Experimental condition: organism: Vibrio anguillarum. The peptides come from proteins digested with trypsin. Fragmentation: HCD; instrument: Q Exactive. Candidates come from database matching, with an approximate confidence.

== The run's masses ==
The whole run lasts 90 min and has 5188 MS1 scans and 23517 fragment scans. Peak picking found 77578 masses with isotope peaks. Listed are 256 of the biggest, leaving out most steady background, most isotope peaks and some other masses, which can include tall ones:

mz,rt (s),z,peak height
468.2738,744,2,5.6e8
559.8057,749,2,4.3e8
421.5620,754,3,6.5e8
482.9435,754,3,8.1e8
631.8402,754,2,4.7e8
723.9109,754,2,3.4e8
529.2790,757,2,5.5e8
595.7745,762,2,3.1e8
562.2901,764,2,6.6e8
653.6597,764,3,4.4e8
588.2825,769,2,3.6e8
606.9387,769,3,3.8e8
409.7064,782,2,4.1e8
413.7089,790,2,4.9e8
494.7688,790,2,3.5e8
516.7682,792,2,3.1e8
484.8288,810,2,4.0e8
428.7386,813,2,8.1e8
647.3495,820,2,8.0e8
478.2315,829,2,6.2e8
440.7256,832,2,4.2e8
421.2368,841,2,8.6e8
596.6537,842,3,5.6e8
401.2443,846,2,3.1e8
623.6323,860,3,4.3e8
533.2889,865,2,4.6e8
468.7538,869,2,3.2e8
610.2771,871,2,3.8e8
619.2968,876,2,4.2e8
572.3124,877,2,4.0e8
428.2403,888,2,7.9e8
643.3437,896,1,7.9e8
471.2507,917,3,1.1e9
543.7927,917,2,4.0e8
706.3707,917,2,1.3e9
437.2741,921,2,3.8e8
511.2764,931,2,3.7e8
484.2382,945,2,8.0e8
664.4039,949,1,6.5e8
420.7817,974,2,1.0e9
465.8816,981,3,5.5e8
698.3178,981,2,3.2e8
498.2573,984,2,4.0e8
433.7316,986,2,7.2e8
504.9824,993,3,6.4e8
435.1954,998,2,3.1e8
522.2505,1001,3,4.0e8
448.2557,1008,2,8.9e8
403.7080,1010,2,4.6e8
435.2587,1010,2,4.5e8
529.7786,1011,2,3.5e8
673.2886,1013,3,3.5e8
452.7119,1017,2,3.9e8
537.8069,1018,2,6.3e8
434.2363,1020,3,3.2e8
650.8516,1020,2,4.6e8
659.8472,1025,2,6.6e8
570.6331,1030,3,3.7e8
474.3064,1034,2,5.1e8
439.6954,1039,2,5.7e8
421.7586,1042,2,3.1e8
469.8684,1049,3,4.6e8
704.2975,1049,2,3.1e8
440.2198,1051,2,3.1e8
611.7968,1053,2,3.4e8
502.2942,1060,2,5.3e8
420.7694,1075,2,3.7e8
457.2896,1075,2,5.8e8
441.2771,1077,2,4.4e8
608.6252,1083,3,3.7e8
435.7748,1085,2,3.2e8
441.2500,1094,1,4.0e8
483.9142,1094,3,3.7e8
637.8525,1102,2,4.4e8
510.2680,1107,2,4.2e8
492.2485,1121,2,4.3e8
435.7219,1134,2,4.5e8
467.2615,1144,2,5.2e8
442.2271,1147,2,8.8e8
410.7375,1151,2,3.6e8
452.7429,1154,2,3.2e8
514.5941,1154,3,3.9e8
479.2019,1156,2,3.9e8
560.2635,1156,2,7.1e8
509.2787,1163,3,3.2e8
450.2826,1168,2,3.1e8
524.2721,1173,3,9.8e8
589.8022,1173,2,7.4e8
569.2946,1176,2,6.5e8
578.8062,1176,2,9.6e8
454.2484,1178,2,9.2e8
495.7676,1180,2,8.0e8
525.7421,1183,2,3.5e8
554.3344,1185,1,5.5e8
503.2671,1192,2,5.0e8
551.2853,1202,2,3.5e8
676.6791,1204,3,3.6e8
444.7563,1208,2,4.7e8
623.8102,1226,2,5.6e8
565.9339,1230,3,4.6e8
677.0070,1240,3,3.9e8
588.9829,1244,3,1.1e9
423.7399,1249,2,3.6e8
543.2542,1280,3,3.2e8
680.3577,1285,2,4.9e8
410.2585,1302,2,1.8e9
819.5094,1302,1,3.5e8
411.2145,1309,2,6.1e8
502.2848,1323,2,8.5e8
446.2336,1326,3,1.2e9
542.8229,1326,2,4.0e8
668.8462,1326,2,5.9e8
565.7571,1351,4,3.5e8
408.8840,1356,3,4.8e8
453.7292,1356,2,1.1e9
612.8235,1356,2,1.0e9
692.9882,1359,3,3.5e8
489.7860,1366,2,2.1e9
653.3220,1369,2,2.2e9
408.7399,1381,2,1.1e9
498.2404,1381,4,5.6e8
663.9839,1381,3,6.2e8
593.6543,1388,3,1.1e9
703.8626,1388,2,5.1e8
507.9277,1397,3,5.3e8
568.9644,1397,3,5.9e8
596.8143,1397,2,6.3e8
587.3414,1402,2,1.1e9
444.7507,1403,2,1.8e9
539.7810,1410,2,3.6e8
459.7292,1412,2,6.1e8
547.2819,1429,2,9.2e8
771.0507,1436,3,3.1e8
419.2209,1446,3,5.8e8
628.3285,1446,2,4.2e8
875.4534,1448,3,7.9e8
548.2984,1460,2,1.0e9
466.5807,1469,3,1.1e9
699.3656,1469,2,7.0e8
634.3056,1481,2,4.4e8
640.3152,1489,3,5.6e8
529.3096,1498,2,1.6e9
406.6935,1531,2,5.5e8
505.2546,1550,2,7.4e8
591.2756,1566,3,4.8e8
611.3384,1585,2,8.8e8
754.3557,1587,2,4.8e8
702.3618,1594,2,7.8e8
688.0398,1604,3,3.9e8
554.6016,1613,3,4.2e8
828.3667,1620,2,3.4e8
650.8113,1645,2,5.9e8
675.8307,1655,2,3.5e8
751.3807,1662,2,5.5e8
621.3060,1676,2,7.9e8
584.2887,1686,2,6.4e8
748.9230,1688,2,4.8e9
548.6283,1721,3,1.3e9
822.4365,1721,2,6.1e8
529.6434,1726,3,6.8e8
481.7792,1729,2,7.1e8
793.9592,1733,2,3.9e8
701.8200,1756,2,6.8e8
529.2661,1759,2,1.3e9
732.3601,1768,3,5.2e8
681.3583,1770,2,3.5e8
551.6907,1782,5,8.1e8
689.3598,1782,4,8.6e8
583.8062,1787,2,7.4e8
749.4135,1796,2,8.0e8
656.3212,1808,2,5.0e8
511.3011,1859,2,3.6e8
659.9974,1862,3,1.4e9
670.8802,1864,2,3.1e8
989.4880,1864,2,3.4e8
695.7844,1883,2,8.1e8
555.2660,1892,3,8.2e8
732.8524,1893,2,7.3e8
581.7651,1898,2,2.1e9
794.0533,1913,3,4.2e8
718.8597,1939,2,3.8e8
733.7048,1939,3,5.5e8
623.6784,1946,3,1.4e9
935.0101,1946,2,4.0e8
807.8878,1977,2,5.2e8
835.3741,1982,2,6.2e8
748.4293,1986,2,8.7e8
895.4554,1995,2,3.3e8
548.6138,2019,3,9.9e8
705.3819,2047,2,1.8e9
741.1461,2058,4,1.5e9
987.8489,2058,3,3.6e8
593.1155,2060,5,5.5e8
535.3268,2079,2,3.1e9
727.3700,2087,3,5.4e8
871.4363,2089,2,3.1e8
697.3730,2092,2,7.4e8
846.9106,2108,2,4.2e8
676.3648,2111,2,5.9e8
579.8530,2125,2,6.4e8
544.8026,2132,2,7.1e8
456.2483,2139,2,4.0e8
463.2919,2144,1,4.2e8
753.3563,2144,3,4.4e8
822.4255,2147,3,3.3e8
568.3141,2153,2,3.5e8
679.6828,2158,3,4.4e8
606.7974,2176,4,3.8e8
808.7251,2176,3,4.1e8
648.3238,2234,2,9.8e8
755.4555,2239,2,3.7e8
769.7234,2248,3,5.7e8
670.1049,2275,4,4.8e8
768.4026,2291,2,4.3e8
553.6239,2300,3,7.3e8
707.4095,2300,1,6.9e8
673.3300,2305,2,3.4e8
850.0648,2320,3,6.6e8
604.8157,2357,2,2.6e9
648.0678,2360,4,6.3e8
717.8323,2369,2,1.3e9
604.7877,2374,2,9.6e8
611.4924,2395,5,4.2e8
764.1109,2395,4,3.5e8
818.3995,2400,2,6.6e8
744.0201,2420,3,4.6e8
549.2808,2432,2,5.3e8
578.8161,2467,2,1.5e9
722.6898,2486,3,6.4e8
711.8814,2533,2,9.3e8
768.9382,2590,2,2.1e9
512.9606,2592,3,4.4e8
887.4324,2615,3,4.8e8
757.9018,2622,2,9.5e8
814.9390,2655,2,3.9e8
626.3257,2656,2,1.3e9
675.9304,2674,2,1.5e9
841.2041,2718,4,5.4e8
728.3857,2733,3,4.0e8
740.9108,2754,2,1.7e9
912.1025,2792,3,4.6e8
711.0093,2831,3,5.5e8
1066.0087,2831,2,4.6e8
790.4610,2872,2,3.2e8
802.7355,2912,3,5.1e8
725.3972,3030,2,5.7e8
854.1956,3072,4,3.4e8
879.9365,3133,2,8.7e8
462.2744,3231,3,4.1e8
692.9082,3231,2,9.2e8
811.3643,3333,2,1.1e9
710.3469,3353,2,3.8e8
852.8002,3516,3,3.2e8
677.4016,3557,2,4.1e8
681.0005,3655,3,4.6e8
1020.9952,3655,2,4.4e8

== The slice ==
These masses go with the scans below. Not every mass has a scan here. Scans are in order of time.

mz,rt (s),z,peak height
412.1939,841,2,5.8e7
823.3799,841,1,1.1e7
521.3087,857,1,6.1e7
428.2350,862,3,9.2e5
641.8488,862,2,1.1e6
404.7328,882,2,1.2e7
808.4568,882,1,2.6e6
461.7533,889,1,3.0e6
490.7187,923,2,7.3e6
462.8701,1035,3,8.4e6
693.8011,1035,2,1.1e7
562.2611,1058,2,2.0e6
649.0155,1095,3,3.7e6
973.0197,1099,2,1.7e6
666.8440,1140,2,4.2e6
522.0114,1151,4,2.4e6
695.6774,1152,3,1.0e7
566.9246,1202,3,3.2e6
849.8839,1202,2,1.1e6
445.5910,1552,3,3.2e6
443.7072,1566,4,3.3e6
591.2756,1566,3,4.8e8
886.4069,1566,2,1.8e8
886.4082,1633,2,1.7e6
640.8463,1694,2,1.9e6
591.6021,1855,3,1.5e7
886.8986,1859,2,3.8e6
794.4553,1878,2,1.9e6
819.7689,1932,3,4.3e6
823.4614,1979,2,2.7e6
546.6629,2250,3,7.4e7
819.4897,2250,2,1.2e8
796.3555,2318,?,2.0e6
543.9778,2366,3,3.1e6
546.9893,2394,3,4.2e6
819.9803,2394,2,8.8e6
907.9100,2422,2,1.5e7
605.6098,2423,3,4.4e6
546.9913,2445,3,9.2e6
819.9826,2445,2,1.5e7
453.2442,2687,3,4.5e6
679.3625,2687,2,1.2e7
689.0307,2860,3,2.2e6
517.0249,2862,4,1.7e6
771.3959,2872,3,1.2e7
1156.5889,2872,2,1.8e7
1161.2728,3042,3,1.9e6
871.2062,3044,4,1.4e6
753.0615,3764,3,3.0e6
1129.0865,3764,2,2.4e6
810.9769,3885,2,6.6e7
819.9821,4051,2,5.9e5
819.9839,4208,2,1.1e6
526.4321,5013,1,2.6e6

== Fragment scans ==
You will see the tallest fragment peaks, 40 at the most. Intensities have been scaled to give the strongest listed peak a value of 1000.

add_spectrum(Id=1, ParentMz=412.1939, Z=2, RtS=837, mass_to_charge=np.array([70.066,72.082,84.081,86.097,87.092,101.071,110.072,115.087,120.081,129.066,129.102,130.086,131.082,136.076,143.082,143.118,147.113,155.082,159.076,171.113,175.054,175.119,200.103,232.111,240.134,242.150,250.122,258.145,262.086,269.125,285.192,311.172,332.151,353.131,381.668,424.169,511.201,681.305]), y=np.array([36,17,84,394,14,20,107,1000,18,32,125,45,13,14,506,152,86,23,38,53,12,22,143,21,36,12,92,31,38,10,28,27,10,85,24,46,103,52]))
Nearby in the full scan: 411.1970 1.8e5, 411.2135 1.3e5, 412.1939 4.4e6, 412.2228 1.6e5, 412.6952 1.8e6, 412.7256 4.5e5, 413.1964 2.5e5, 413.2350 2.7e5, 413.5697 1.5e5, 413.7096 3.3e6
Peptide call: AAGLSACCK, high
Fragment matches: immonium K-NH3 (84.08) | immonium L/I (86.10) | internal AG-CO (101.07) | a2 (115.09) | internal AG (129.07) | y1-H2O (129.10) | y1-NH3 (130.09) | internal SA-CO (131.08) | b2 (143.08) | internal GL-CO (143.12) | y1 (147.11) | internal SA (159.08) | internal GL (171.11) | internal AC (175.05) | b3 (200.10) | y2-H2O (232.11) | internal GLS-H2O (240.13) | internal AGL (242.15) | y2 (250.12) | internal GLS (258.15) | internal SAC (262.09) | y7-H2O++ (332.15) | y3 (353.13) | y4 (424.17) | y5 (511.20) | y7 (681.31)

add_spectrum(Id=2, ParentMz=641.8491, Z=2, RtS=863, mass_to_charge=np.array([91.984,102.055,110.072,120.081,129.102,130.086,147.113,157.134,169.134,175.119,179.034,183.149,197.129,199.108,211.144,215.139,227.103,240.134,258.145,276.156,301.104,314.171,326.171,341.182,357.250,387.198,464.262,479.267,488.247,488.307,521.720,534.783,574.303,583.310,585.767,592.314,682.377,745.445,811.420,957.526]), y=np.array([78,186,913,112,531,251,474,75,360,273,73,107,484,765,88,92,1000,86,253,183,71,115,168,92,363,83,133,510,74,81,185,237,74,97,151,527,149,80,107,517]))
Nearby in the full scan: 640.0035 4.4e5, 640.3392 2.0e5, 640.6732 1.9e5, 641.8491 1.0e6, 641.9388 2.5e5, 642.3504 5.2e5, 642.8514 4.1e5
Peptide call: VPEPDKELVEK, high
Fragment matches: immonium E (102.06) | y1-H2O (129.10) | y1-NH3 (130.09) | y1 (147.11) | a2 (169.13) | b2 (197.13) | internal PE-CO (199.11) | internal PE (227.10) | y2-H2O (258.15) | y2 (276.16) | b3 (326.17) | internal PDK (341.18) | y8++ (479.27) | y4 (488.31) | y9-H2O++ (534.78) | y10-H2O++ (583.31) | y10++ (592.31) | internal PDKELV (682.38) | y6 (745.45) | y8 (957.53)

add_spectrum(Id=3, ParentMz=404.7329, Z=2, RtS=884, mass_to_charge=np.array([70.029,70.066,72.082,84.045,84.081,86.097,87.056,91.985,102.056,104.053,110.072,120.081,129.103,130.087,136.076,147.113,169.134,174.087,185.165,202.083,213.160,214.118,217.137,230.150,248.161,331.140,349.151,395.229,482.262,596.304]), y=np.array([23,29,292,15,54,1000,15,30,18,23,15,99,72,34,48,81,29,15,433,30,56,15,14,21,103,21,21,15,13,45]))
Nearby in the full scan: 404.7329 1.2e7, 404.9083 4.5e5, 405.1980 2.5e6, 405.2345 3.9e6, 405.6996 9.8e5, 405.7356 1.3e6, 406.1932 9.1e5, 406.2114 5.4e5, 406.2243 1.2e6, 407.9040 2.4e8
Peptide call: LVNSFTK, high
Fragment matches: immonium V (72.08) | immonium K-NH3 (84.08) | immonium L/I (86.10) | immonium N (87.06) | immonium F (120.08) | y1-H2O (129.10) | y1-NH3 (130.09) | y1 (147.11) | internal NS-CO (174.09) | a2 (185.17) | internal NS (202.08) | b2 (213.16) | internal VN (214.12) | y2-H2O (230.15) | y2 (248.16) | internal NSF-H2O (331.14) | internal NSF (349.15) | y3 (395.23) | y4 (482.26) | y5 (596.30)

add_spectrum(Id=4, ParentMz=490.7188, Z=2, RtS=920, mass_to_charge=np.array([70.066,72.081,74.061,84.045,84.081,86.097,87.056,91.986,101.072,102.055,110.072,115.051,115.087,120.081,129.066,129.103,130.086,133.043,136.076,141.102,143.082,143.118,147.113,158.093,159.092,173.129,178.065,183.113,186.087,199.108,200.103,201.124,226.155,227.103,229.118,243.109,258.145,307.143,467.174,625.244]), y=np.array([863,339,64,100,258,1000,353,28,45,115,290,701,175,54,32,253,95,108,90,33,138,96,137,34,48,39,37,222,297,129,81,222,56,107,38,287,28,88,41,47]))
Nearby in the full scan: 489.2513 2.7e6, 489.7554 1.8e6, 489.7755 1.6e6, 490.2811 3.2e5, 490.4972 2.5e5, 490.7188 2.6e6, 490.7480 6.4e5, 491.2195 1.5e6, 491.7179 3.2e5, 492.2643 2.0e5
Peptide call: (carb)-AAGLSAC(cam)C(cam)K, fairly high
Fragment matches: immonium K-NH3 (84.08) | immonium L/I (86.10) | a1 (87.06) | internal AG-CO (101.07) | b1 (115.05) | internal AG (129.07) | y1-H2O (129.10) | y1-NH3 (130.09) | immonium C(cam) (133.04) | y1 (147.11) | a2 (158.09) | internal LS-CO (173.13) | internal LS-H2O (183.11) | b2 (186.09) | internal LS (201.12) | b3 (243.11) | internal GLS (258.15) | y2 (307.14) | y3 (467.17) | y5 (625.24)

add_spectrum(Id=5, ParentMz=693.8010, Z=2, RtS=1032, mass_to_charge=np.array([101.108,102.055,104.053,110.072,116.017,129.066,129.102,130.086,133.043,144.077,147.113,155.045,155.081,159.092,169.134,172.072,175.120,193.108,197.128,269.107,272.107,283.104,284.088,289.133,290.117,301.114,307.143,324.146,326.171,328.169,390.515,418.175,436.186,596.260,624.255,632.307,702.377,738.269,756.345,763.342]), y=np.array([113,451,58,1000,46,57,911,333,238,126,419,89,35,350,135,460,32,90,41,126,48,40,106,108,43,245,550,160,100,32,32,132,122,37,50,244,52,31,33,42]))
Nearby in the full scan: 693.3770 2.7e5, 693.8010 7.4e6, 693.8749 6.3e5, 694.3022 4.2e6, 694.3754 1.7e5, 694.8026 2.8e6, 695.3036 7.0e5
Peptide call: NGEWHMPVEC(cam)K, high
Fragment matches: immonium K (101.11) | immonium E (102.06) | immonium M (104.05) | immonium H (110.07) | y1-H2O (129.10) | y1-NH3 (130.09) | immonium C(cam) (133.04) | a2 (144.08) | y1 (147.11) | b2-NH3 (155.05) | immonium W (159.09) | internal PV-CO (169.13) | b2 (172.07) | internal PV (197.13) | internal HM (269.11) | b3-H2O (283.10) | b3-NH3 (284.09) | y2-H2O (289.13) | y2-NH3 (290.12) | b3 (301.11) | y2 (307.14) | internal WH (324.15) | internal PVE (326.17) | internal MPV (328.17) | y3-H2O (418.18) | y3 (436.19) | a5 (596.26) | b5 (624.26) | y5 (632.31) | b6-NH3 (738.27) | y6 (763.34)

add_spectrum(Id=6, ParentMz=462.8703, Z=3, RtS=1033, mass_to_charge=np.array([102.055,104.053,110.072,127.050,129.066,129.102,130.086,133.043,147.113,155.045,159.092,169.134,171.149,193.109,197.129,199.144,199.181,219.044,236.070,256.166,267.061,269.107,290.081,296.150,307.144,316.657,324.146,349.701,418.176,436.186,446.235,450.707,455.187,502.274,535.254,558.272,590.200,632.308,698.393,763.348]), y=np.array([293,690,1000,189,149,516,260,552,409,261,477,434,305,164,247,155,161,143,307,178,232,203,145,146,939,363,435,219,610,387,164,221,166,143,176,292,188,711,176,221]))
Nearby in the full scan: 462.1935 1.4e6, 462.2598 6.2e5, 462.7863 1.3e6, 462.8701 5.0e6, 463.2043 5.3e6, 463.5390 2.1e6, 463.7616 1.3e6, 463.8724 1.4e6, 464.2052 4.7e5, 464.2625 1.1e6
The same neutral mass as scan 5, at another charge and at about the same time. Shared peaks include that scan's y1, y2, y3, y5 and y6.
Peptide call: NGEWHMPVEC(cam)K, high
Fragment matches: immonium E (102.06) | immonium M (104.05) | immonium H (110.07) | y1-H2O (129.10) | y1-NH3 (130.09) | immonium C(cam) (133.04) | y1 (147.11) | b2-NH3 (155.05) | immonium W (159.09) | internal PV-CO (169.13) | internal PV (197.13) | internal HM (269.11) | internal EC(cam) (290.08) | internal WH-CO (296.15) | y2 (307.14) | y5++ (316.66) | internal WH (324.15) | y3-H2O (418.18) | y3 (436.19) | y7++ (450.71) | internal WHM (455.19) | y4 (535.25) | y5 (632.31) | y6 (763.35)

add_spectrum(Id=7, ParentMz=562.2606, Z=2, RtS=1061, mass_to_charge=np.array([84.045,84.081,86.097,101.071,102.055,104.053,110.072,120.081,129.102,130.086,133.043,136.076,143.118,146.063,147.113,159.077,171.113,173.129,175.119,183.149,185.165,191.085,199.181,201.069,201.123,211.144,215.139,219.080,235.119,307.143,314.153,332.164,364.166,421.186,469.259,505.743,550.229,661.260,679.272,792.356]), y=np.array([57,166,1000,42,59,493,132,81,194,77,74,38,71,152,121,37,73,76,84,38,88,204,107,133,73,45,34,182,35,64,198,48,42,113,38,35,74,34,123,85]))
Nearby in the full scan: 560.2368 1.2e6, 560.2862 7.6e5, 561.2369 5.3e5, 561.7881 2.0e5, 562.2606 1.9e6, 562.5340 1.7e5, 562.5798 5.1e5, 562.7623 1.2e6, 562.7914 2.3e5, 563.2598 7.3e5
Peptide call: MSLIEEGGC(cam)K, high
Fragment matches: immonium E-H2O (84.05) | immonium K-NH3 (84.08) | immonium L/I (86.10) | immonium E (102.06) | immonium M (104.05) | y1-H2O (129.10) | y1-NH3 (130.09) | immonium C(cam) (133.04) | y1 (147.11) | internal SL-CO (173.13) | a2 (191.09) | b2-H2O (201.07) | internal SL (201.12) | b2 (219.08) | y2 (307.14) | b3-H2O (314.15) | b3 (332.16) | y3 (364.17) | y4 (421.19) | y5 (550.23) | y6-H2O (661.26) | y6 (679.27) | y7 (792.36)

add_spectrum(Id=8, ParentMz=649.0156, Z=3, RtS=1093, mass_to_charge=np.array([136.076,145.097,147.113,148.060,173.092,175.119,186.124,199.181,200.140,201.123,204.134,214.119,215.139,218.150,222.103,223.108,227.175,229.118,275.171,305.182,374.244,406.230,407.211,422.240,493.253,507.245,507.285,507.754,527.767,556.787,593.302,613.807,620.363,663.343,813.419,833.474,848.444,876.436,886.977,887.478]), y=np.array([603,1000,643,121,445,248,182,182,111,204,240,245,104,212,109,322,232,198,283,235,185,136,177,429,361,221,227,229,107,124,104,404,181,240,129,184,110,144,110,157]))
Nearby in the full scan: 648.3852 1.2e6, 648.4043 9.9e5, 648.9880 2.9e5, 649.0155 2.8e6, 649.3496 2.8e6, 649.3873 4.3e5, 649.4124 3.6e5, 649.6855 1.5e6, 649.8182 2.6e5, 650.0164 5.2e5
Peptide call: TAYTRPWHVNVITTSAK, high
Fragment matches: immonium Y (136.08) | a2 (145.10) | y1 (147.11) | b2 (173.09) | internal VN-CO (186.12) | y2-H2O (200.14) | y2-NH3 (201.12) | internal VN (214.12) | internal IT (215.14) | y2 (218.15) | y3 (305.18) | y4 (406.23) | b9++ (556.79) | b5 (593.30) | b10++ (613.81) | y6 (620.36) | b11++ (663.34) | y8 (833.47) | a7 (848.44) | b7 (876.44) | y15++ (886.98) | y15++ isotope (887.48)

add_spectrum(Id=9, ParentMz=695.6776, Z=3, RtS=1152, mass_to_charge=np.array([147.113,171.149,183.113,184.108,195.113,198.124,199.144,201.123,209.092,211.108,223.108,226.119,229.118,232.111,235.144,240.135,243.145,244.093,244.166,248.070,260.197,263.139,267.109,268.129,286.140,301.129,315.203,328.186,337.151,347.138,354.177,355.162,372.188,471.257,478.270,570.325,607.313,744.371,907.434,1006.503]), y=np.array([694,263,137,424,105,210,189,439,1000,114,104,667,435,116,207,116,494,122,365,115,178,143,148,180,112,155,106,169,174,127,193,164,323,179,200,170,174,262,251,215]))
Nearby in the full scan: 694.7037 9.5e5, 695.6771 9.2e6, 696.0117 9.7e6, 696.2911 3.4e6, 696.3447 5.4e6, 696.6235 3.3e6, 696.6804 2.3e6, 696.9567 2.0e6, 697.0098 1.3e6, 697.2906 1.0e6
Peptide call: NKEVVYSC(cam)VVYHESMIK, high
Fragment matches: y1 (147.11) | internal VV-CO (171.15) | internal VV (199.14) | internal EV-CO (201.12) | internal EV-H2O (211.11) | b2-NH3 (226.12) | internal EV (229.12) | internal VY-CO (235.14) | b2 (243.15) | internal SC(cam) (248.07) | y2 (260.20) | internal VY (263.14) | internal HE (267.11) | internal YH (301.13) | internal EVV (328.19) | internal SC(cam)V (347.14) | b3-H2O (354.18) | b3-NH3 (355.16) | b3 (372.19) | b4 (471.26) | y4 (478.27) | b5 (570.33) | y5 (607.31) | y6 (744.37) | y7 (907.43) | y8 (1006.50)

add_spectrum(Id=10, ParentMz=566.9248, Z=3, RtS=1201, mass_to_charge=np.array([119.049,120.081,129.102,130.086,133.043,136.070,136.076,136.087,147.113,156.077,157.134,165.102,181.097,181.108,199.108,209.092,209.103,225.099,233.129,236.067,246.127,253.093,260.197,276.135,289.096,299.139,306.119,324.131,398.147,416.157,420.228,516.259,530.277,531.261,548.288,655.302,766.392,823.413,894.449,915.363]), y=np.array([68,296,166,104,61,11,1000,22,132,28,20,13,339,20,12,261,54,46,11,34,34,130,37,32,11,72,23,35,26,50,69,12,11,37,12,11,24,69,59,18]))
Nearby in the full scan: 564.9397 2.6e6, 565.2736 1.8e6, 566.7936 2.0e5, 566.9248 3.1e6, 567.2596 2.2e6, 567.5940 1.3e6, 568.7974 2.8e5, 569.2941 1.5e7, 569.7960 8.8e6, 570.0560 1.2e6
Peptide call: EPYYDHAGAFQC(cam)LK, high
Fragment matches: immonium F (120.08) | y1-H2O (129.10) | y1-NH3 (130.09) | immonium C(cam) (133.04) | immonium Y (136.08) | y1 (147.11) | internal HA-CO (181.11) | a2 (199.11) | b2-H2O (209.09) | internal HA (209.10) | internal DH-CO (225.10) | internal DH (253.09) | y2 (260.20) | internal FQ (276.14) | internal QC(cam) (289.10) | internal DHA (324.13) | internal YDH (416.16) | y3 (420.23) | y9++ (516.26) | y4-H2O (530.28) | y4-NH3 (531.26) | y4 (548.29) | y11++ (655.30) | y6 (766.39) | y7 (823.41) | y8 (894.45) | b8-H2O (915.36)

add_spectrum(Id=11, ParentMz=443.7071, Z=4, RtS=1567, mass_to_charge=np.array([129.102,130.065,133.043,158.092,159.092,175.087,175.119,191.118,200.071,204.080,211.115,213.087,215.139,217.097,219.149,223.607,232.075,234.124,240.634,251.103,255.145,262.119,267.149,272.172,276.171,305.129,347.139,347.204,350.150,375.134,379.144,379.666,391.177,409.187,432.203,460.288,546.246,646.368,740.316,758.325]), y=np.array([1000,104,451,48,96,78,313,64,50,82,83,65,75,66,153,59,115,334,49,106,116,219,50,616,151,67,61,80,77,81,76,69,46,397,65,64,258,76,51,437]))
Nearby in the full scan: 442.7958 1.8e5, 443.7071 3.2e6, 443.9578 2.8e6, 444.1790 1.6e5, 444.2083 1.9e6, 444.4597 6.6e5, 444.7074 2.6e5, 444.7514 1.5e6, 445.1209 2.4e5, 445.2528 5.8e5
Peptide call: NFFVC(cam)AFKPDGGC(cam)PR, high
Fragment matches: immonium C(cam) (133.04) | y1-NH3 (158.09) | y1 (175.12) | internal C(cam)A-CO (204.08) | internal PD (213.09) | internal C(cam)A (232.08) | a2 (234.12) | y2-NH3 (255.15) | b2 (262.12) | y2 (272.17) | internal FK (276.17) | internal C(cam)AF (379.14) | y7++ (379.67) | b3-H2O (391.18) | b3 (409.19) | y3 (432.20) | y5 (546.25) | y7-H2O (740.32) | y7 (758.33)

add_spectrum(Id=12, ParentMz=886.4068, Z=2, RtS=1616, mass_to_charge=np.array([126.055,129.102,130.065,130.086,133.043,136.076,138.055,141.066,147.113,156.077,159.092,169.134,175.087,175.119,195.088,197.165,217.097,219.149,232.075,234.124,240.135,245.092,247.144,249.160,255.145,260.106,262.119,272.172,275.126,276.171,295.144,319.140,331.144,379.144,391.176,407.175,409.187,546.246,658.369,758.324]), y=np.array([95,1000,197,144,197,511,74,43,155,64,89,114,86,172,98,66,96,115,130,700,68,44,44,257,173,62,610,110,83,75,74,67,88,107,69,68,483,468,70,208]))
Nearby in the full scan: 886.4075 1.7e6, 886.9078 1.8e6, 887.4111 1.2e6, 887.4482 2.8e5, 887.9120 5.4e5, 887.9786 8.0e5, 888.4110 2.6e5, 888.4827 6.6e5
The same neutral mass as scan 11, at another charge. Shared peaks include that scan's b2, b3, y1, y2, y5 and y7.
Peptide call: NFFVC(cam)AFKPDGGC(cam)PR, fairly high
Fragment matches: immonium C(cam) (133.04) | y1 (175.12) | internal FV-CO (219.15) | internal C(cam)A (232.08) | a2 (234.12) | b2-NH3 (245.09) | internal FV (247.14) | y2-NH3 (255.15) | internal VC(cam) (260.11) | b2 (262.12) | y2 (272.17) | internal FK (276.17) | internal FF (295.14) | internal VC(cam)A (331.14) | internal C(cam)AF (379.14) | b3-H2O (391.18) | internal FVC(cam) (407.18) | b3 (409.19) | y5 (546.25) | y7 (758.32)

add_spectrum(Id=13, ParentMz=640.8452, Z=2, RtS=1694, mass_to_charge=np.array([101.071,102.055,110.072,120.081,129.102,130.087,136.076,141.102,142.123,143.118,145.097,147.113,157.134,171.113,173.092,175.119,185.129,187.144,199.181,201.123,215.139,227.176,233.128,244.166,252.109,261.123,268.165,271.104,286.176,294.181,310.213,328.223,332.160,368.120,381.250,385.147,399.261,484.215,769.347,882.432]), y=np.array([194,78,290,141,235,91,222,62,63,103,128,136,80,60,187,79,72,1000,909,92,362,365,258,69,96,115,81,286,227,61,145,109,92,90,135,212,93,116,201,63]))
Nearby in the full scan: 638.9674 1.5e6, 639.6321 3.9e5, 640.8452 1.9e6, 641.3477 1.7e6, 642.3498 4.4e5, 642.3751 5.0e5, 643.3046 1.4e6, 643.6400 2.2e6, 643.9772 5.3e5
Peptide call: LITAIGEVVNHD, high
Fragment matches: immonium E (102.06) | immonium H (110.07) | internal IG-CO (143.12) | internal TA-CO (145.10) | internal AI-CO (157.13) | internal IG (171.11) | internal TA (173.09) | internal AI (185.13) | internal IT-CO (187.14) | a2 (199.18) | internal IT (215.14) | b2 (227.18) | internal NH (252.11) | internal ITA-H2O (268.17) | y2 (271.10) | internal ITA (286.18) | b3-H2O (310.21) | b3 (328.22) | y3-NH3 (368.12) | b4-H2O (381.25) | y3 (385.15) | b4 (399.26) | y4 (484.22) | y7 (769.35) | y8 (882.43)

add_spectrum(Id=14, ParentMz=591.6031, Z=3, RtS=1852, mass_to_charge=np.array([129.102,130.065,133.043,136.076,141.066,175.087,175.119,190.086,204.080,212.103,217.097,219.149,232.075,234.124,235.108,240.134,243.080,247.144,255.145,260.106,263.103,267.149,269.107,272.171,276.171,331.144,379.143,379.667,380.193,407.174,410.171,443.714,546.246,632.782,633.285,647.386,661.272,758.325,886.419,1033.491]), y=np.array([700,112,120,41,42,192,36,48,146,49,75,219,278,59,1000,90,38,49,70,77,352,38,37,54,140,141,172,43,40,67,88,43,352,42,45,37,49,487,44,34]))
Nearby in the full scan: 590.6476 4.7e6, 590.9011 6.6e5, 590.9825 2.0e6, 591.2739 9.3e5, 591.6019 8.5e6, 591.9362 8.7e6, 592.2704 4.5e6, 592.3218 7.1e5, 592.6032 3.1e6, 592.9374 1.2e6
Against scan 11, this peptide measures about 0.99 Da heavier. Shared peaks include that scan's y1, y2, y5, y7 and y7++. Moved by the same mass: that scan's b2 to 263.10, b3 to 410.17.
Peptide call: N(deam)FFVC(cam)AFKPDGGC(cam)PR, high
Fragment matches: immonium C(cam) (133.04) | y1 (175.12) | internal C(cam)A-CO (204.08) | internal FV-CO (219.15) | internal C(cam)A (232.08) | a2 (235.11) | internal FV (247.14) | y2-NH3 (255.15) | internal VC(cam) (260.11) | b2 (263.10) | y2 (272.17) | internal FK (276.17) | y6++ (331.14) | internal C(cam)AF (379.14) | y7++ (379.67) | internal FVC(cam) (407.17) | b3 (410.17) | y8++ (443.71) | y5 (546.25) | y11++ (632.78) | y11++ isotope (633.29) | y6 (661.27) | y7 (758.33) | y8 (886.42) | y9 (1033.49)

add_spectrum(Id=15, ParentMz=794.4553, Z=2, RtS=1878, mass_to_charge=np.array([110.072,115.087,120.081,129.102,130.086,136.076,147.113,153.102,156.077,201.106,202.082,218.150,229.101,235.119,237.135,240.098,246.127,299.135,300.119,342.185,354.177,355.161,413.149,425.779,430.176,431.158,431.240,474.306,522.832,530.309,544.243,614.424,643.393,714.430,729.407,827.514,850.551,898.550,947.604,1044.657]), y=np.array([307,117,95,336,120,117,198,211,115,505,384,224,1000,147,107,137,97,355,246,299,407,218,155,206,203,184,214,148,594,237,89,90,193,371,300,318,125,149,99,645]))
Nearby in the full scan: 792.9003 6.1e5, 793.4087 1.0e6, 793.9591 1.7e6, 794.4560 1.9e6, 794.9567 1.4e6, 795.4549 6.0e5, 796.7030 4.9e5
Peptide call: SN(deam)PMLPPHVVLAIAK, very low or SNPMLPPHVVLAIAK selected as M+1, very low
Deamidation and a 13C precursor both add about 1 Da.
Fragment matches (top candidate): immonium H (110.07) | y1-H2O (129.10) | y1-NH3 (130.09) | y1 (147.11) | y2 (218.15) | b3 (300.12) | internal PML (342.19) | b4-H2O (413.15) | y8++ (425.78) | b4 (431.16) | internal PPHV (431.24) | y9++ (474.31) | y10++ (522.83) | internal PPHVV (530.31) | b5 (544.24) | y6 (614.42) | internal PPHVVL (643.39) | y8 (850.55) | y9 (947.60) | y10 (1044.66)

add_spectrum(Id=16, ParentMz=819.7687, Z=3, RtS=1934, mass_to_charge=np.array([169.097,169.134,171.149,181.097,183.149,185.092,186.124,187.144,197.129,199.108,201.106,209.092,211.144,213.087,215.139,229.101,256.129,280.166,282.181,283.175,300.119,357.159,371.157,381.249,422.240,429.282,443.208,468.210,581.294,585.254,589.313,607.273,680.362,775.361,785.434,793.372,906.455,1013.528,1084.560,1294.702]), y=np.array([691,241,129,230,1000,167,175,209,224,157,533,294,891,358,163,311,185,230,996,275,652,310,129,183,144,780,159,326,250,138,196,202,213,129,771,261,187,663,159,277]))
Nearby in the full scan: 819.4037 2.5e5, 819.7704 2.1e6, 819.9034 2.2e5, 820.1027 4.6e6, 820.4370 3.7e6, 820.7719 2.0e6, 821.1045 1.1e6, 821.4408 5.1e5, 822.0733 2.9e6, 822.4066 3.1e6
Peptide call: EPVPDSPAIVSAPLAPMPVC(cam)PGKK, fairly high
Fragment matches: a2 (199.11) | b2-H2O (209.09) | internal SPA (256.13) | internal PAI (282.18) | internal PGK (283.18) | internal PDS (300.12) | internal PVC(cam) (357.16) | internal DSPA (371.16) | internal PAIV (381.25) | y4 (429.28) | internal C(cam)PGK (443.21) | internal PDSPA (468.21) | internal PDSPAI (581.29) | internal PMPVC(cam) (585.25) | y5 (589.31) | b6-H2O (607.27) | b8-H2O (775.36) | y7 (785.43) | b8 (793.37) | b9 (906.46) | y9 (1013.53) | y10 (1084.56) | y12 (1294.70)

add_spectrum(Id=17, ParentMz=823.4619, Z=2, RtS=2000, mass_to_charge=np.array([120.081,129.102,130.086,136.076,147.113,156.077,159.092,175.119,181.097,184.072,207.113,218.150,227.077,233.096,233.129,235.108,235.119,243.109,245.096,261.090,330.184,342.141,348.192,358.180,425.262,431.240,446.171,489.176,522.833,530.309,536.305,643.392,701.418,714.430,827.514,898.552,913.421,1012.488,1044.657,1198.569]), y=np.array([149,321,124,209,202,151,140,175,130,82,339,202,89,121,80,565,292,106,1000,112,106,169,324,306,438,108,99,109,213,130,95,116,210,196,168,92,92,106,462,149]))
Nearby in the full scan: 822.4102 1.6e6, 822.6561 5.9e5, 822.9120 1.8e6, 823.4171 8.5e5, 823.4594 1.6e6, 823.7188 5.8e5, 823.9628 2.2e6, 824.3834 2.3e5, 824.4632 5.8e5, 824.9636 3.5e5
Peptide call: (carb)-SNPM(ox)LPPHVVLAIAK, low
Fragment matches: y1-H2O (129.10) | y1-NH3 (130.09) | y1 (147.11) | y2 (218.15) | b2-H2O (227.08) | b3 (342.14) | internal PM(ox)L (358.18) | internal PPHV (431.24) | b4 (489.18) | y10++ (522.83) | internal PPHVV (530.31) | internal PPHVVL (643.39) | y13++ (701.42) | y10 (1044.66)

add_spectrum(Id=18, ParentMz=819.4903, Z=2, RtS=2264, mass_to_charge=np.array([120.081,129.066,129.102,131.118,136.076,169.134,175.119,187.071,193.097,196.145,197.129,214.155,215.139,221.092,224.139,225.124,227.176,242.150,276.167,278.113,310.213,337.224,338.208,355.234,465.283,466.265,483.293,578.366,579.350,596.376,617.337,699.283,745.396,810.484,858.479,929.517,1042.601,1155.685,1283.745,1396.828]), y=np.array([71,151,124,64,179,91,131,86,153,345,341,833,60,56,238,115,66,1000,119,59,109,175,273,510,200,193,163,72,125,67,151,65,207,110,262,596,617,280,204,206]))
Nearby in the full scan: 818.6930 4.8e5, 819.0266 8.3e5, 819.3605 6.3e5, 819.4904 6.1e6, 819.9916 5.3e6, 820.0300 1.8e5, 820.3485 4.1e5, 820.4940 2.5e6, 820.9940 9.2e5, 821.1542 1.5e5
Peptide call: QILQIIALQNQVTR, high
Fragment matches: y1 (175.12) | a2 (214.16) | b2-H2O (224.14) | b2-NH3 (225.12) | internal IL (227.18) | b2 (242.15) | y2 (276.17) | b3-H2O (337.22) | b3-NH3 (338.21) | b3 (355.23) | b4-H2O (465.28) | b4-NH3 (466.27) | b4 (483.29) | b5-H2O (578.37) | b5-NH3 (579.35) | b5 (596.38) | y5 (617.34) | y6 (745.40) | prec-H2O++ (810.48) | y7 (858.48) | y8 (929.52) | y9 (1042.60) | y10 (1155.69) | y11 (1283.75) | y12 (1396.83)

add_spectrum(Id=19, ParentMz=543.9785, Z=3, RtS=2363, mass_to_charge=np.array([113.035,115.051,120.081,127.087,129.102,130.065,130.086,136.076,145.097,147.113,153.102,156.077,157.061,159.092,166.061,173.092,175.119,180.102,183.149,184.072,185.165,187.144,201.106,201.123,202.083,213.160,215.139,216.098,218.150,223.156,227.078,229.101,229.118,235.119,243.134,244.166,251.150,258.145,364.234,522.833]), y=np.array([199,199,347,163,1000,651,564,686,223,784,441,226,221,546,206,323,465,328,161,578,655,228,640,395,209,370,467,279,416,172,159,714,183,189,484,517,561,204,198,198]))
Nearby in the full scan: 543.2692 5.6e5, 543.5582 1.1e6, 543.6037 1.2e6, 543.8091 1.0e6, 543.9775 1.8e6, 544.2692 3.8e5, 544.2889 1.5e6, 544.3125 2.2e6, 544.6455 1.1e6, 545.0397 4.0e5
Peptide call: (carb)-SNPMLPPHVVLAIAK, very low
Fragment matches: y1-H2O (129.10) | y1-NH3 (130.09) | y1 (147.11) | y2-NH3 (201.12) | y2 (218.15) | b2-H2O (227.08) | y10++ (522.83)

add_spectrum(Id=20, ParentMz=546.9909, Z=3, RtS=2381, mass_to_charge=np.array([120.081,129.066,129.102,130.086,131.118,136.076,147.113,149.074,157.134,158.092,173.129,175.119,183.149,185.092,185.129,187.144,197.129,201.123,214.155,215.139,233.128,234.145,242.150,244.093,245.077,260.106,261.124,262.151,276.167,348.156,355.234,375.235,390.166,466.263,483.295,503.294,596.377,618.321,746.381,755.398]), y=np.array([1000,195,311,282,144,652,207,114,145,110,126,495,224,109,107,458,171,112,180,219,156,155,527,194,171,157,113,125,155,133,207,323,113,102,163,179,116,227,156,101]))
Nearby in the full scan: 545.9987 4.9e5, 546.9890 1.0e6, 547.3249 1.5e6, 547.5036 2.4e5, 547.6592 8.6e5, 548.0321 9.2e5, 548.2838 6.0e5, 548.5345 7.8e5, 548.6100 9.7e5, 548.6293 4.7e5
Against scan 18, the neutral mass is about 0.98 Da heavier. The peaks in common include scan 18's b2, b3, b4, b5, y1 and y2. Shifted by that mass: scan 18's y5 to 618.32, y6 to 746.38.
Peptide call: QILQIIALQN(deam)QVTR, fairly high
Fragment matches: y1-NH3 (158.09) | y1 (175.12) | a2 (214.16) | b2 (242.15) | y2 (276.17) | b3 (355.23) | y3 (375.24) | b4-NH3 (466.26) | b4 (483.30) | y4 (503.29) | b5 (596.38) | y5 (618.32) | y6 (746.38)

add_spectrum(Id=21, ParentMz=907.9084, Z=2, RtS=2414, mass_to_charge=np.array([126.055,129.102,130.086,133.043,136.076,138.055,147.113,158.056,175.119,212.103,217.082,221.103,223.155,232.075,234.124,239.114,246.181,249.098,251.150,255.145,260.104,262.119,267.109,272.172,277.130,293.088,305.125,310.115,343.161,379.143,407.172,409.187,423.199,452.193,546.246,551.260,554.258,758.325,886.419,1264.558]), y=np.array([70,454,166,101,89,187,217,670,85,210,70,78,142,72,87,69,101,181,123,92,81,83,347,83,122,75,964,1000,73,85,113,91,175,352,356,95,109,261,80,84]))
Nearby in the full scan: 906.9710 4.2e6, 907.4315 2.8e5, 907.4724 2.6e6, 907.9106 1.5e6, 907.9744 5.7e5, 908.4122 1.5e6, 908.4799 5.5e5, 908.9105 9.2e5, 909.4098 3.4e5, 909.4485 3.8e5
Relative to scan 11, this peptide measures about 43.00 Da heavier. Recurring here: that scan's y1, y2, y5 and y7. Moved by the same mass: that scan's b2 to 305.13, b3 to 452.19.
Peptide call: (carb)-NFFVC(cam)AFKPDGGC(cam)PR, fairly high
Fragment matches: immonium C(cam) (133.04) | b1 (158.06) | y1 (175.12) | internal C(cam)A (232.08) | y2-NH3 (255.15) | internal VC(cam) (260.10) | y2 (272.17) | a2 (277.13) | b2 (305.13) | internal C(cam)AF (379.14) | internal FVC(cam) (407.17) | b3 (452.19) | y5 (546.25) | b4 (551.26) | y7 (758.33) | y8 (886.42) | y11 (1264.56)

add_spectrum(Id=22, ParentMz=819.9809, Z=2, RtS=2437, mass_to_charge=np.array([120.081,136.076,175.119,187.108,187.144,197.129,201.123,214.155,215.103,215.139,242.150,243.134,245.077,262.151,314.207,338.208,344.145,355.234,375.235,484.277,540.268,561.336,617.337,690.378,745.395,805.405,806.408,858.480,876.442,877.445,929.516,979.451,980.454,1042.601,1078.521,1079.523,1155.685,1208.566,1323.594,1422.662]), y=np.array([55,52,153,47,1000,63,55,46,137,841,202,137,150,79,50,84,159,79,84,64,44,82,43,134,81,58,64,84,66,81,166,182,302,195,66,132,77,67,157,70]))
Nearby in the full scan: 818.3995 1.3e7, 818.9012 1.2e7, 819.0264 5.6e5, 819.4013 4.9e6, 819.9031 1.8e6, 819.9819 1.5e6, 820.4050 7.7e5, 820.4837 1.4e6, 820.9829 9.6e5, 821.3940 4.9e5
Same neutral mass as scan 20, in a different charge state. A modification may sit on another residue here, which would move the fragments between the two sites. Recurring here: that scan's b2, b3, y1 and y3.
Peptide call: QILQ(deam)IIALQNQVTR, medium or Q(deam)ILQIIALQNQVTR, very low
The fragments leave the site open.
Fragment matches (top candidate): y1 (175.12) | a2 (214.16) | b2 (242.15) | b3-NH3 (338.21) | b3 (355.23) | y3 (375.24) | b4 (484.28) | y5 (617.34) | y6 (745.40) | y7 (858.48) | y8 (929.52) | y9 (1042.60) | y10 (1155.69)

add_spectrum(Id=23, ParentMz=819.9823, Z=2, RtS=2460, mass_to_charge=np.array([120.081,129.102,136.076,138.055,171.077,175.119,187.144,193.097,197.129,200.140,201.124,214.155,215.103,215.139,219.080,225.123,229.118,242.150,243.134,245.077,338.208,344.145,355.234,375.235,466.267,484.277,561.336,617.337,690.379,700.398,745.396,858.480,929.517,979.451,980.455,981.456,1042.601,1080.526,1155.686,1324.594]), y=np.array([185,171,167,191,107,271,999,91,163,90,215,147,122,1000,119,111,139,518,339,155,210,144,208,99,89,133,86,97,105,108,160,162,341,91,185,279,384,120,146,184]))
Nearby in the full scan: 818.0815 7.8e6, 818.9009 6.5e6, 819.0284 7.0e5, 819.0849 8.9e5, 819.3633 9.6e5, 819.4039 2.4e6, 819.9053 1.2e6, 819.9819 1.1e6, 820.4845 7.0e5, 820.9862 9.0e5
Same neutral mass as scan 20, in a different charge state. A modification may sit on another residue here, which would move the fragments between the two sites. The peaks in common include scan 20's b2, b3, y1 and y3.
Peptide call: QILQ(deam)IIALQNQVTR, fairly high or Q(deam)ILQIIALQNQVTR, very low
The fragments leave the site open.
Fragment matches (top candidate): y1 (175.12) | a2 (214.16) | b2-NH3 (225.12) | b2 (242.15) | b3-NH3 (338.21) | b3 (355.23) | y3 (375.24) | b4-H2O (466.27) | b4 (484.28) | y5 (617.34) | y6 (745.40) | y7 (858.48) | y8 (929.52) | y9 (1042.60) | y10 (1155.69)

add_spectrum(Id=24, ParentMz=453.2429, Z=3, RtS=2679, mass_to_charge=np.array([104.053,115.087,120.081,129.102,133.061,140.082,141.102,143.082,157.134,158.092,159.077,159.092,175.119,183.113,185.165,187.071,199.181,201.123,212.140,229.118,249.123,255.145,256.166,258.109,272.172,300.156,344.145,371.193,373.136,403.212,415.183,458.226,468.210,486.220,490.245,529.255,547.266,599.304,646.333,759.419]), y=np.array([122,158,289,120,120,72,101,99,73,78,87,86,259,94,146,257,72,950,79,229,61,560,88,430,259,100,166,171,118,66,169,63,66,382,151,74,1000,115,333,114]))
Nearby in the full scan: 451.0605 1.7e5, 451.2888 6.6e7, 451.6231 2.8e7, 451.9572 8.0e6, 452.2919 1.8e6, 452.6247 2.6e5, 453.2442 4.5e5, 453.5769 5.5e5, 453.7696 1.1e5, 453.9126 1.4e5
Peptide call: DLDAAILVGSMPR, high
Fragment matches: immonium M (104.05) | internal AA-CO (115.09) | internal AA (143.08) | y1-NH3 (158.09) | internal DA-CO (159.08) | y1 (175.12) | internal DA (187.07) | a2 (201.12) | b2 (229.12) | y2-NH3 (255.15) | internal AAI (256.17) | internal DAA (258.11) | y2 (272.17) | internal LDA (300.16) | b3 (344.15) | internal LDAA (371.19) | y3 (403.21) | b4 (415.18) | a5 (458.23) | b5-H2O (468.21) | b5 (486.22) | y4 (490.25) | y5-H2O (529.26) | y5 (547.27) | b6 (599.30) | y6 (646.33) | y7 (759.42)

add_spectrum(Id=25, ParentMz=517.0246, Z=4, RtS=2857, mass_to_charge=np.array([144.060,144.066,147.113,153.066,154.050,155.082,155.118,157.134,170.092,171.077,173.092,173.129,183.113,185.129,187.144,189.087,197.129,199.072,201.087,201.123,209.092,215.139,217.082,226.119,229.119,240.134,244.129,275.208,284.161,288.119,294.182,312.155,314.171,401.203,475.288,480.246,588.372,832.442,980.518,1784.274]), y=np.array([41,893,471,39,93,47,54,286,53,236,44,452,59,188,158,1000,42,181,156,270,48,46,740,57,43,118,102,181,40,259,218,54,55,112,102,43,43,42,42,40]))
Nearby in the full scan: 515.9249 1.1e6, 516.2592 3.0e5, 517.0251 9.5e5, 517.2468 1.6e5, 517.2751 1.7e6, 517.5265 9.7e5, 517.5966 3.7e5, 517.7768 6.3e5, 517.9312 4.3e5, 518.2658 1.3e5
Peptide call: DTLSEAILDKFEDLAEKK, fairly high
Fragment matches: y1 (147.11) | a2 (189.09) | b2-H2O (199.07) | b2 (217.08) | y2 (275.21) | internal SEA (288.12) | b3-H2O (312.16) | internal EAI (314.17) | internal LSEA (401.20) | y4 (475.29) | y5 (588.37) | y7 (832.44)

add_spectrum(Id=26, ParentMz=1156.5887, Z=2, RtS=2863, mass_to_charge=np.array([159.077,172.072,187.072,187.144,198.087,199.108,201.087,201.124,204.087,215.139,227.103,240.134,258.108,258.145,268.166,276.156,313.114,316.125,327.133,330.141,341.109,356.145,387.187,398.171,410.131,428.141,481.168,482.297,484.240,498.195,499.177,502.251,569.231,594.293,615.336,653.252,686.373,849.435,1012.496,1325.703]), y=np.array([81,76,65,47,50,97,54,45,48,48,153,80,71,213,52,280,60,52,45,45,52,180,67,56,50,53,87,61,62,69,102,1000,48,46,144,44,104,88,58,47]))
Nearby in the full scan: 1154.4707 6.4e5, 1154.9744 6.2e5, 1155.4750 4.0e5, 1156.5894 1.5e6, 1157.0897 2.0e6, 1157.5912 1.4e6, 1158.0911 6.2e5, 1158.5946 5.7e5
Peptide call: ASGNGEATLSVVTLYYALPEEK, fairly high
Fragment matches: b2 (159.08) | internal GN (172.07) | internal GE (187.07) | internal TL-CO (187.14) | b3-H2O (198.09) | internal PE-CO (199.11) | internal EA (201.09) | internal LS (201.12) | internal TL (215.14) | internal PE (227.10) | internal GEA (258.11) | y2-H2O (258.15) | y2 (276.16) | b4-NH3 (313.11) | internal SGNG (316.13) | internal YY (327.13) | b4 (330.14) | internal PEE (356.15) | y3-H2O (387.19) | internal YYA (398.17) | y4-H2O (484.24) | b6-H2O (498.20) | b6-NH3 (499.18) | y4 (502.25) | b7-H2O (569.23) | y5 (615.34) | y6 (686.37) | y7 (849.44) | y8 (1012.50) | y11 (1325.70)

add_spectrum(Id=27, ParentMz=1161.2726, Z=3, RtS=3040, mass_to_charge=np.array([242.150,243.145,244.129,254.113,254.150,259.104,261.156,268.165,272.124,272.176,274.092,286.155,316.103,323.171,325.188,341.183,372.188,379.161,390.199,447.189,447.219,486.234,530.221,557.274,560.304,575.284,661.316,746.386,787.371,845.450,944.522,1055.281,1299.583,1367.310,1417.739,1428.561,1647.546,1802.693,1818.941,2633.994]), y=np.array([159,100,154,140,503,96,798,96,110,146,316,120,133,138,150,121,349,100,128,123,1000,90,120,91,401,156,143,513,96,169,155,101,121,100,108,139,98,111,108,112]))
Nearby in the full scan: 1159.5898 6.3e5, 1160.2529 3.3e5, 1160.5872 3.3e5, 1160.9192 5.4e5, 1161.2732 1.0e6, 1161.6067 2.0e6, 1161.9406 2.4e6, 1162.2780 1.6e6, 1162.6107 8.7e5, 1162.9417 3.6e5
Peptide call: TTSSGNILQLSHPLNSEAPVGSYAIVVWIGENK, fairly high
Fragment matches: internal LQ (242.15) | y2-H2O (243.15) | y2-NH3 (244.13) | internal PVG (254.15) | internal SGN (259.10) | y2 (261.16) | internal APV (268.17) | b3-H2O (272.12) | internal VW (286.16) | internal PLN (325.19) | internal PVGS (341.18) | y3-H2O (372.19) | internal GSYA (379.16) | y3 (390.20) | y4 (447.22) | internal WIGE (486.23) | b6-H2O (530.22) | y5 (560.30) | internal PVGSYA (575.28) | b7 (661.32) | y6 (746.39) | y7 (845.45) | y8 (944.52) | y13-H2O (1417.74)

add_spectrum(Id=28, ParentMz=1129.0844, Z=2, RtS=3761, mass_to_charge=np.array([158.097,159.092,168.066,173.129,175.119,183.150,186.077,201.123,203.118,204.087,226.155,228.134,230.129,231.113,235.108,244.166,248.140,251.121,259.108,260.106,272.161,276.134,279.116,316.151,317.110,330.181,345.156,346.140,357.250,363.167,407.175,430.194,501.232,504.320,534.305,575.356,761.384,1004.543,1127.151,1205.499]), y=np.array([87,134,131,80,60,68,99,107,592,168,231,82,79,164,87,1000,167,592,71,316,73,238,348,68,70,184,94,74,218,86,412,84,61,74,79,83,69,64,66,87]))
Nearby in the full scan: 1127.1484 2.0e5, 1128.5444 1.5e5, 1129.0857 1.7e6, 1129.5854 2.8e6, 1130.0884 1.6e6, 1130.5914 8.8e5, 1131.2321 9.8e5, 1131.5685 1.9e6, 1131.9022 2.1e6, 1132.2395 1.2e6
Peptide call: FMQFSLDTGIISDNIAFLPK, fairly high
Fragment matches: internal SL-CO (173.13) | internal SL (201.12) | y2-H2O (226.16) | internal NI (228.13) | internal FS (235.11) | y2 (244.17) | internal QF-CO (248.14) | a2 (251.12) | internal MQ (260.11) | internal TGI (272.16) | internal QF (276.13) | b2 (279.12) | internal SLD (316.15) | internal SDN (317.11) | internal QFS-H2O (345.16) | y3 (357.25) | internal QFS (363.17) | b3 (407.18) | internal ISDN (430.19) | y4 (504.32) | y5 (575.36) | y9 (1004.54)

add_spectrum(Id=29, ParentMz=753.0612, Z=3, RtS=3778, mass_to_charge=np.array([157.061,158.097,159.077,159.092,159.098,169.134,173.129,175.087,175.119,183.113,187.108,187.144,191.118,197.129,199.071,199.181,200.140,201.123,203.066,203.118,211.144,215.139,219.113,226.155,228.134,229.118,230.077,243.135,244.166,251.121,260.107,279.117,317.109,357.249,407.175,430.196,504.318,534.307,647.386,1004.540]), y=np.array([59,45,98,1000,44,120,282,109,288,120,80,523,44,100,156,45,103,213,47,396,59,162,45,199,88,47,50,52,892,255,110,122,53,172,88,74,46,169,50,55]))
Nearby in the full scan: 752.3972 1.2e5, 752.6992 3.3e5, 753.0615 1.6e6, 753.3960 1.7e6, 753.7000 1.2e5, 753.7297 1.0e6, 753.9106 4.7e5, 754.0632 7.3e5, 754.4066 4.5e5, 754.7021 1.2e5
The same neutral mass as scan 28, in a different charge state and at about the same time. Recurring here: scan 28's b2, b3, y2, y3, y4 and y9.
Peptide call: FMQFSLDTGIISDNIAFLPK, fairly high
Fragment matches: y2-H2O (226.16) | y2 (244.17) | a2 (251.12) | b2 (279.12) | internal SDN (317.11) | y3 (357.25) | b3 (407.18) | internal ISDN (430.20) | y4 (504.32) | y9 (1004.54)

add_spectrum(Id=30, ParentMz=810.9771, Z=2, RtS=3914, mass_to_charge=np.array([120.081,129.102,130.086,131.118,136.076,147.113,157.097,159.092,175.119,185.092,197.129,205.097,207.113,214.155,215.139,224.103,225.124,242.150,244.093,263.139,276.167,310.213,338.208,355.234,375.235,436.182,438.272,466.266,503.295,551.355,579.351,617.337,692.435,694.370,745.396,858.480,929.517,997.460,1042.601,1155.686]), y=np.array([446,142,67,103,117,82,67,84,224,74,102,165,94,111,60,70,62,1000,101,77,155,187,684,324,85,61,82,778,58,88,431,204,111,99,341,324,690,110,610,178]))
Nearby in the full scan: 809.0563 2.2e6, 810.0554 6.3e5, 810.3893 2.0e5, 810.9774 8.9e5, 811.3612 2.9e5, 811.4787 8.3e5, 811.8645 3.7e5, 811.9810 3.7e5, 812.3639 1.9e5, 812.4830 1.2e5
Compared with scan 18, the neutral mass is about 17.03 Da lighter. Shared peaks include that scan's y1, y2, y5, y6, y7, y8, y9 and y10. Shifted by that mass: scan 18's b2 to 225.12, b3 to 338.21, b4 to 466.27, b5 to 579.35.
Peptide call: (pyro)-QILQIIALQNQVTR, high
Fragment matches: y1 (175.12) | a2 (197.13) | b2-H2O (207.11) | internal LQ-CO (214.16) | b2 (225.12) | internal LQ (242.15) | y2 (276.17) | a3 (310.21) | b3 (338.21) | internal ILQ (355.23) | y3 (375.24) | a4 (438.27) | b4 (466.27) | y4 (503.30) | a5 (551.36) | b5 (579.35) | y5 (617.34) | b6 (692.44) | y6 (745.40) | y7 (858.48) | y8 (929.52) | y9 (1042.60) | y10 (1155.69)

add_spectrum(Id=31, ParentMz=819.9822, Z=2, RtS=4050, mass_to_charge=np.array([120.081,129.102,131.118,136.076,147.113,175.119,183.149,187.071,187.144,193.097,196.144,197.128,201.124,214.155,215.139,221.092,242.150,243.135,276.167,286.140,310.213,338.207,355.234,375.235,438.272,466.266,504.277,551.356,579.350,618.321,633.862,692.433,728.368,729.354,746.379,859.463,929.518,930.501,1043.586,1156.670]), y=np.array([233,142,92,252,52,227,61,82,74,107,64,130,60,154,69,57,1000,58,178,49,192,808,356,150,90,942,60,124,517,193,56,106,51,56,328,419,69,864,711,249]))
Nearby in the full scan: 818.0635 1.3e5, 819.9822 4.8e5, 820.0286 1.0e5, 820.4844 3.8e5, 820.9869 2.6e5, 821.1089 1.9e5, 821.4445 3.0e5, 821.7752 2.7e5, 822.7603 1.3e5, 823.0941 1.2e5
The same precursor as scan 23, but 27 min later. A modification may sit on another residue here, which would move the fragments between the two sites. Shared peaks include scan 23's b2, b3, y1 and y3.
Peptide call: QILQIIALQNQ(deam)VTR, fairly high
Fragment matches: y1 (175.12) | internal VT (201.12) | a2 (214.16) | b2 (242.15) | y2 (276.17) | b3-NH3 (338.21) | b3 (355.23) | y3 (375.24) | b4-NH3 (466.27) | y4 (504.28) | b5-NH3 (579.35) | y5 (618.32) | y11-H2O++ (633.86) | b6-NH3 (692.43) | y6-H2O (728.37) | y6-NH3 (729.35) | y6 (746.38) | y7 (859.46) | y8 (930.50) | y9 (1043.59) | y10 (1156.67)

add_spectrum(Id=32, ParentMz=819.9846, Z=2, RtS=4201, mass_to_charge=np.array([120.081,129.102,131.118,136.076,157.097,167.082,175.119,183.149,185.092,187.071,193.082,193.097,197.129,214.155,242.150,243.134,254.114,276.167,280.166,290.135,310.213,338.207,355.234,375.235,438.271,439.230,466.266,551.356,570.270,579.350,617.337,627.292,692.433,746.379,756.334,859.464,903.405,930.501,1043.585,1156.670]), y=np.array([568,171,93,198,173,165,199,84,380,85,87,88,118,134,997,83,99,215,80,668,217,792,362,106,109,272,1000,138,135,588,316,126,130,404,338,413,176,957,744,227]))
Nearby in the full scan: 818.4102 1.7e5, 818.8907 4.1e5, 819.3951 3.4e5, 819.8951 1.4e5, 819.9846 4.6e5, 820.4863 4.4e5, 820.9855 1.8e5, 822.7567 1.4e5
The same neutral mass as scan 20, in a different charge state, but 30 min later. A modification may sit on another residue here, which would move the fragments between the two sites. Recurring here: that scan's b2, b3, y1, y2, y3 and y6.
Peptide call: QILQIIALQ(deam)NQVTR, fairly high
Fragment matches: y1 (175.12) | a2 (214.16) | b2 (242.15) | internal LQ(deam) (243.13) | y2 (276.17) | b3-NH3 (338.21) | b3 (355.23) | y3 (375.24) | b4-NH3 (466.27) | b5-NH3 (579.35) | y5 (617.34) | b6-NH3 (692.43) | y6 (746.38) | y7 (859.46) | y8 (930.50) | y9 (1043.59) | y10 (1156.67)

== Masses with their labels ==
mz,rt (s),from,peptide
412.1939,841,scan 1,AAGLSACCK
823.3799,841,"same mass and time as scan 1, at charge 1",AAGLSACCK
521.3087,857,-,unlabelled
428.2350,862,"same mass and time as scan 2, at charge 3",VPEPDKELVEK
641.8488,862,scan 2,VPEPDKELVEK
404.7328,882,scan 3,LVNSFTK
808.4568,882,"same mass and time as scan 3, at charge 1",LVNSFTK
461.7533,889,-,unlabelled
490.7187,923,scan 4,(carb)-AAGLSAC(cam)C(cam)K
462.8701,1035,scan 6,NGEWHMPVEC(cam)K
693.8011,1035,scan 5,NGEWHMPVEC(cam)K
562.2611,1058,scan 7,MSLIEEGGC(cam)K
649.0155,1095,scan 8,TAYTRPWHVNVITTSAK
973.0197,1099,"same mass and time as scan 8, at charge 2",TAYTRPWHVNVITTSAK
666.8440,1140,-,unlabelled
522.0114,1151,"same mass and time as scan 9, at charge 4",NKEVVYSC(cam)VVYHESMIK
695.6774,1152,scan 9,NKEVVYSC(cam)VVYHESMIK
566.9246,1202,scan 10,EPYYDHAGAFQC(cam)LK
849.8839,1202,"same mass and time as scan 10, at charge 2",EPYYDHAGAFQC(cam)LK
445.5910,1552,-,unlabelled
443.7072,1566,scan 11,NFFVC(cam)AFKPDGGC(cam)PR
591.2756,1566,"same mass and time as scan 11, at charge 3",NFFVC(cam)AFKPDGGC(cam)PR
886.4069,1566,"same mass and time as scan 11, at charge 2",NFFVC(cam)AFKPDGGC(cam)PR
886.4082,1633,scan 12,NFFVC(cam)AFKPDGGC(cam)PR
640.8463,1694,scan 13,LITAIGEVVNHD
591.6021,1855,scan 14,N(deam)FFVC(cam)AFKPDGGC(cam)PR
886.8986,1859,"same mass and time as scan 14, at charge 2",N(deam)FFVC(cam)AFKPDGGC(cam)PR
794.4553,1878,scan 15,SN(deam)PMLPPHVVLAIAK (only a guess)
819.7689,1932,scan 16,EPVPDSPAIVSAPLAPMPVC(cam)PGKK
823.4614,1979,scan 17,(carb)-SNPM(ox)LPPHVVLAIAK (only a guess)
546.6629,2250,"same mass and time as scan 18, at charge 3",QILQIIALQNQVTR
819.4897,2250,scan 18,QILQIIALQNQVTR
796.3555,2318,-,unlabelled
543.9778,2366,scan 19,(carb)-SNPMLPPHVVLAIAK (only a guess)
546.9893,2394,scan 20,QILQIIALQN(deam)QVTR
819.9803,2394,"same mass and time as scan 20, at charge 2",QILQIIALQN(deam)QVTR
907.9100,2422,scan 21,(carb)-NFFVC(cam)AFKPDGGC(cam)PR
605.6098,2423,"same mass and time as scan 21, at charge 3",(carb)-NFFVC(cam)AFKPDGGC(cam)PR
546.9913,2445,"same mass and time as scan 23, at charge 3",QILQ(deam)IIALQNQVTR (site uncertain)
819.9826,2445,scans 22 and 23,QILQ(deam)IIALQNQVTR (site uncertain)
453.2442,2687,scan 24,DLDAAILVGSMPR
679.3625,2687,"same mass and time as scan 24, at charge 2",DLDAAILVGSMPR
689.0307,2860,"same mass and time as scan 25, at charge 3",DTLSEAILDKFEDLAEKK
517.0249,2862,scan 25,DTLSEAILDKFEDLAEKK
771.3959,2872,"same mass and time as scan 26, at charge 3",ASGNGEATLSVVTLYYALPEEK
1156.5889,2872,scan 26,ASGNGEATLSVVTLYYALPEEK
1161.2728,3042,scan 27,TTSSGNILQLSHPLNSEAPVGSYAIVVWIGENK
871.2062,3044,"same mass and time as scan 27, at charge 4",TTSSGNILQLSHPLNSEAPVGSYAIVVWIGENK
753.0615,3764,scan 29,FMQFSLDTGIISDNIAFLPK
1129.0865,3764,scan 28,FMQFSLDTGIISDNIAFLPK
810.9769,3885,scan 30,(pyro)-QILQIIALQNQVTR
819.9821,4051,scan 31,QILQIIALQNQ(deam)VTR
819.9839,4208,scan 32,QILQIIALQ(deam)NQVTR
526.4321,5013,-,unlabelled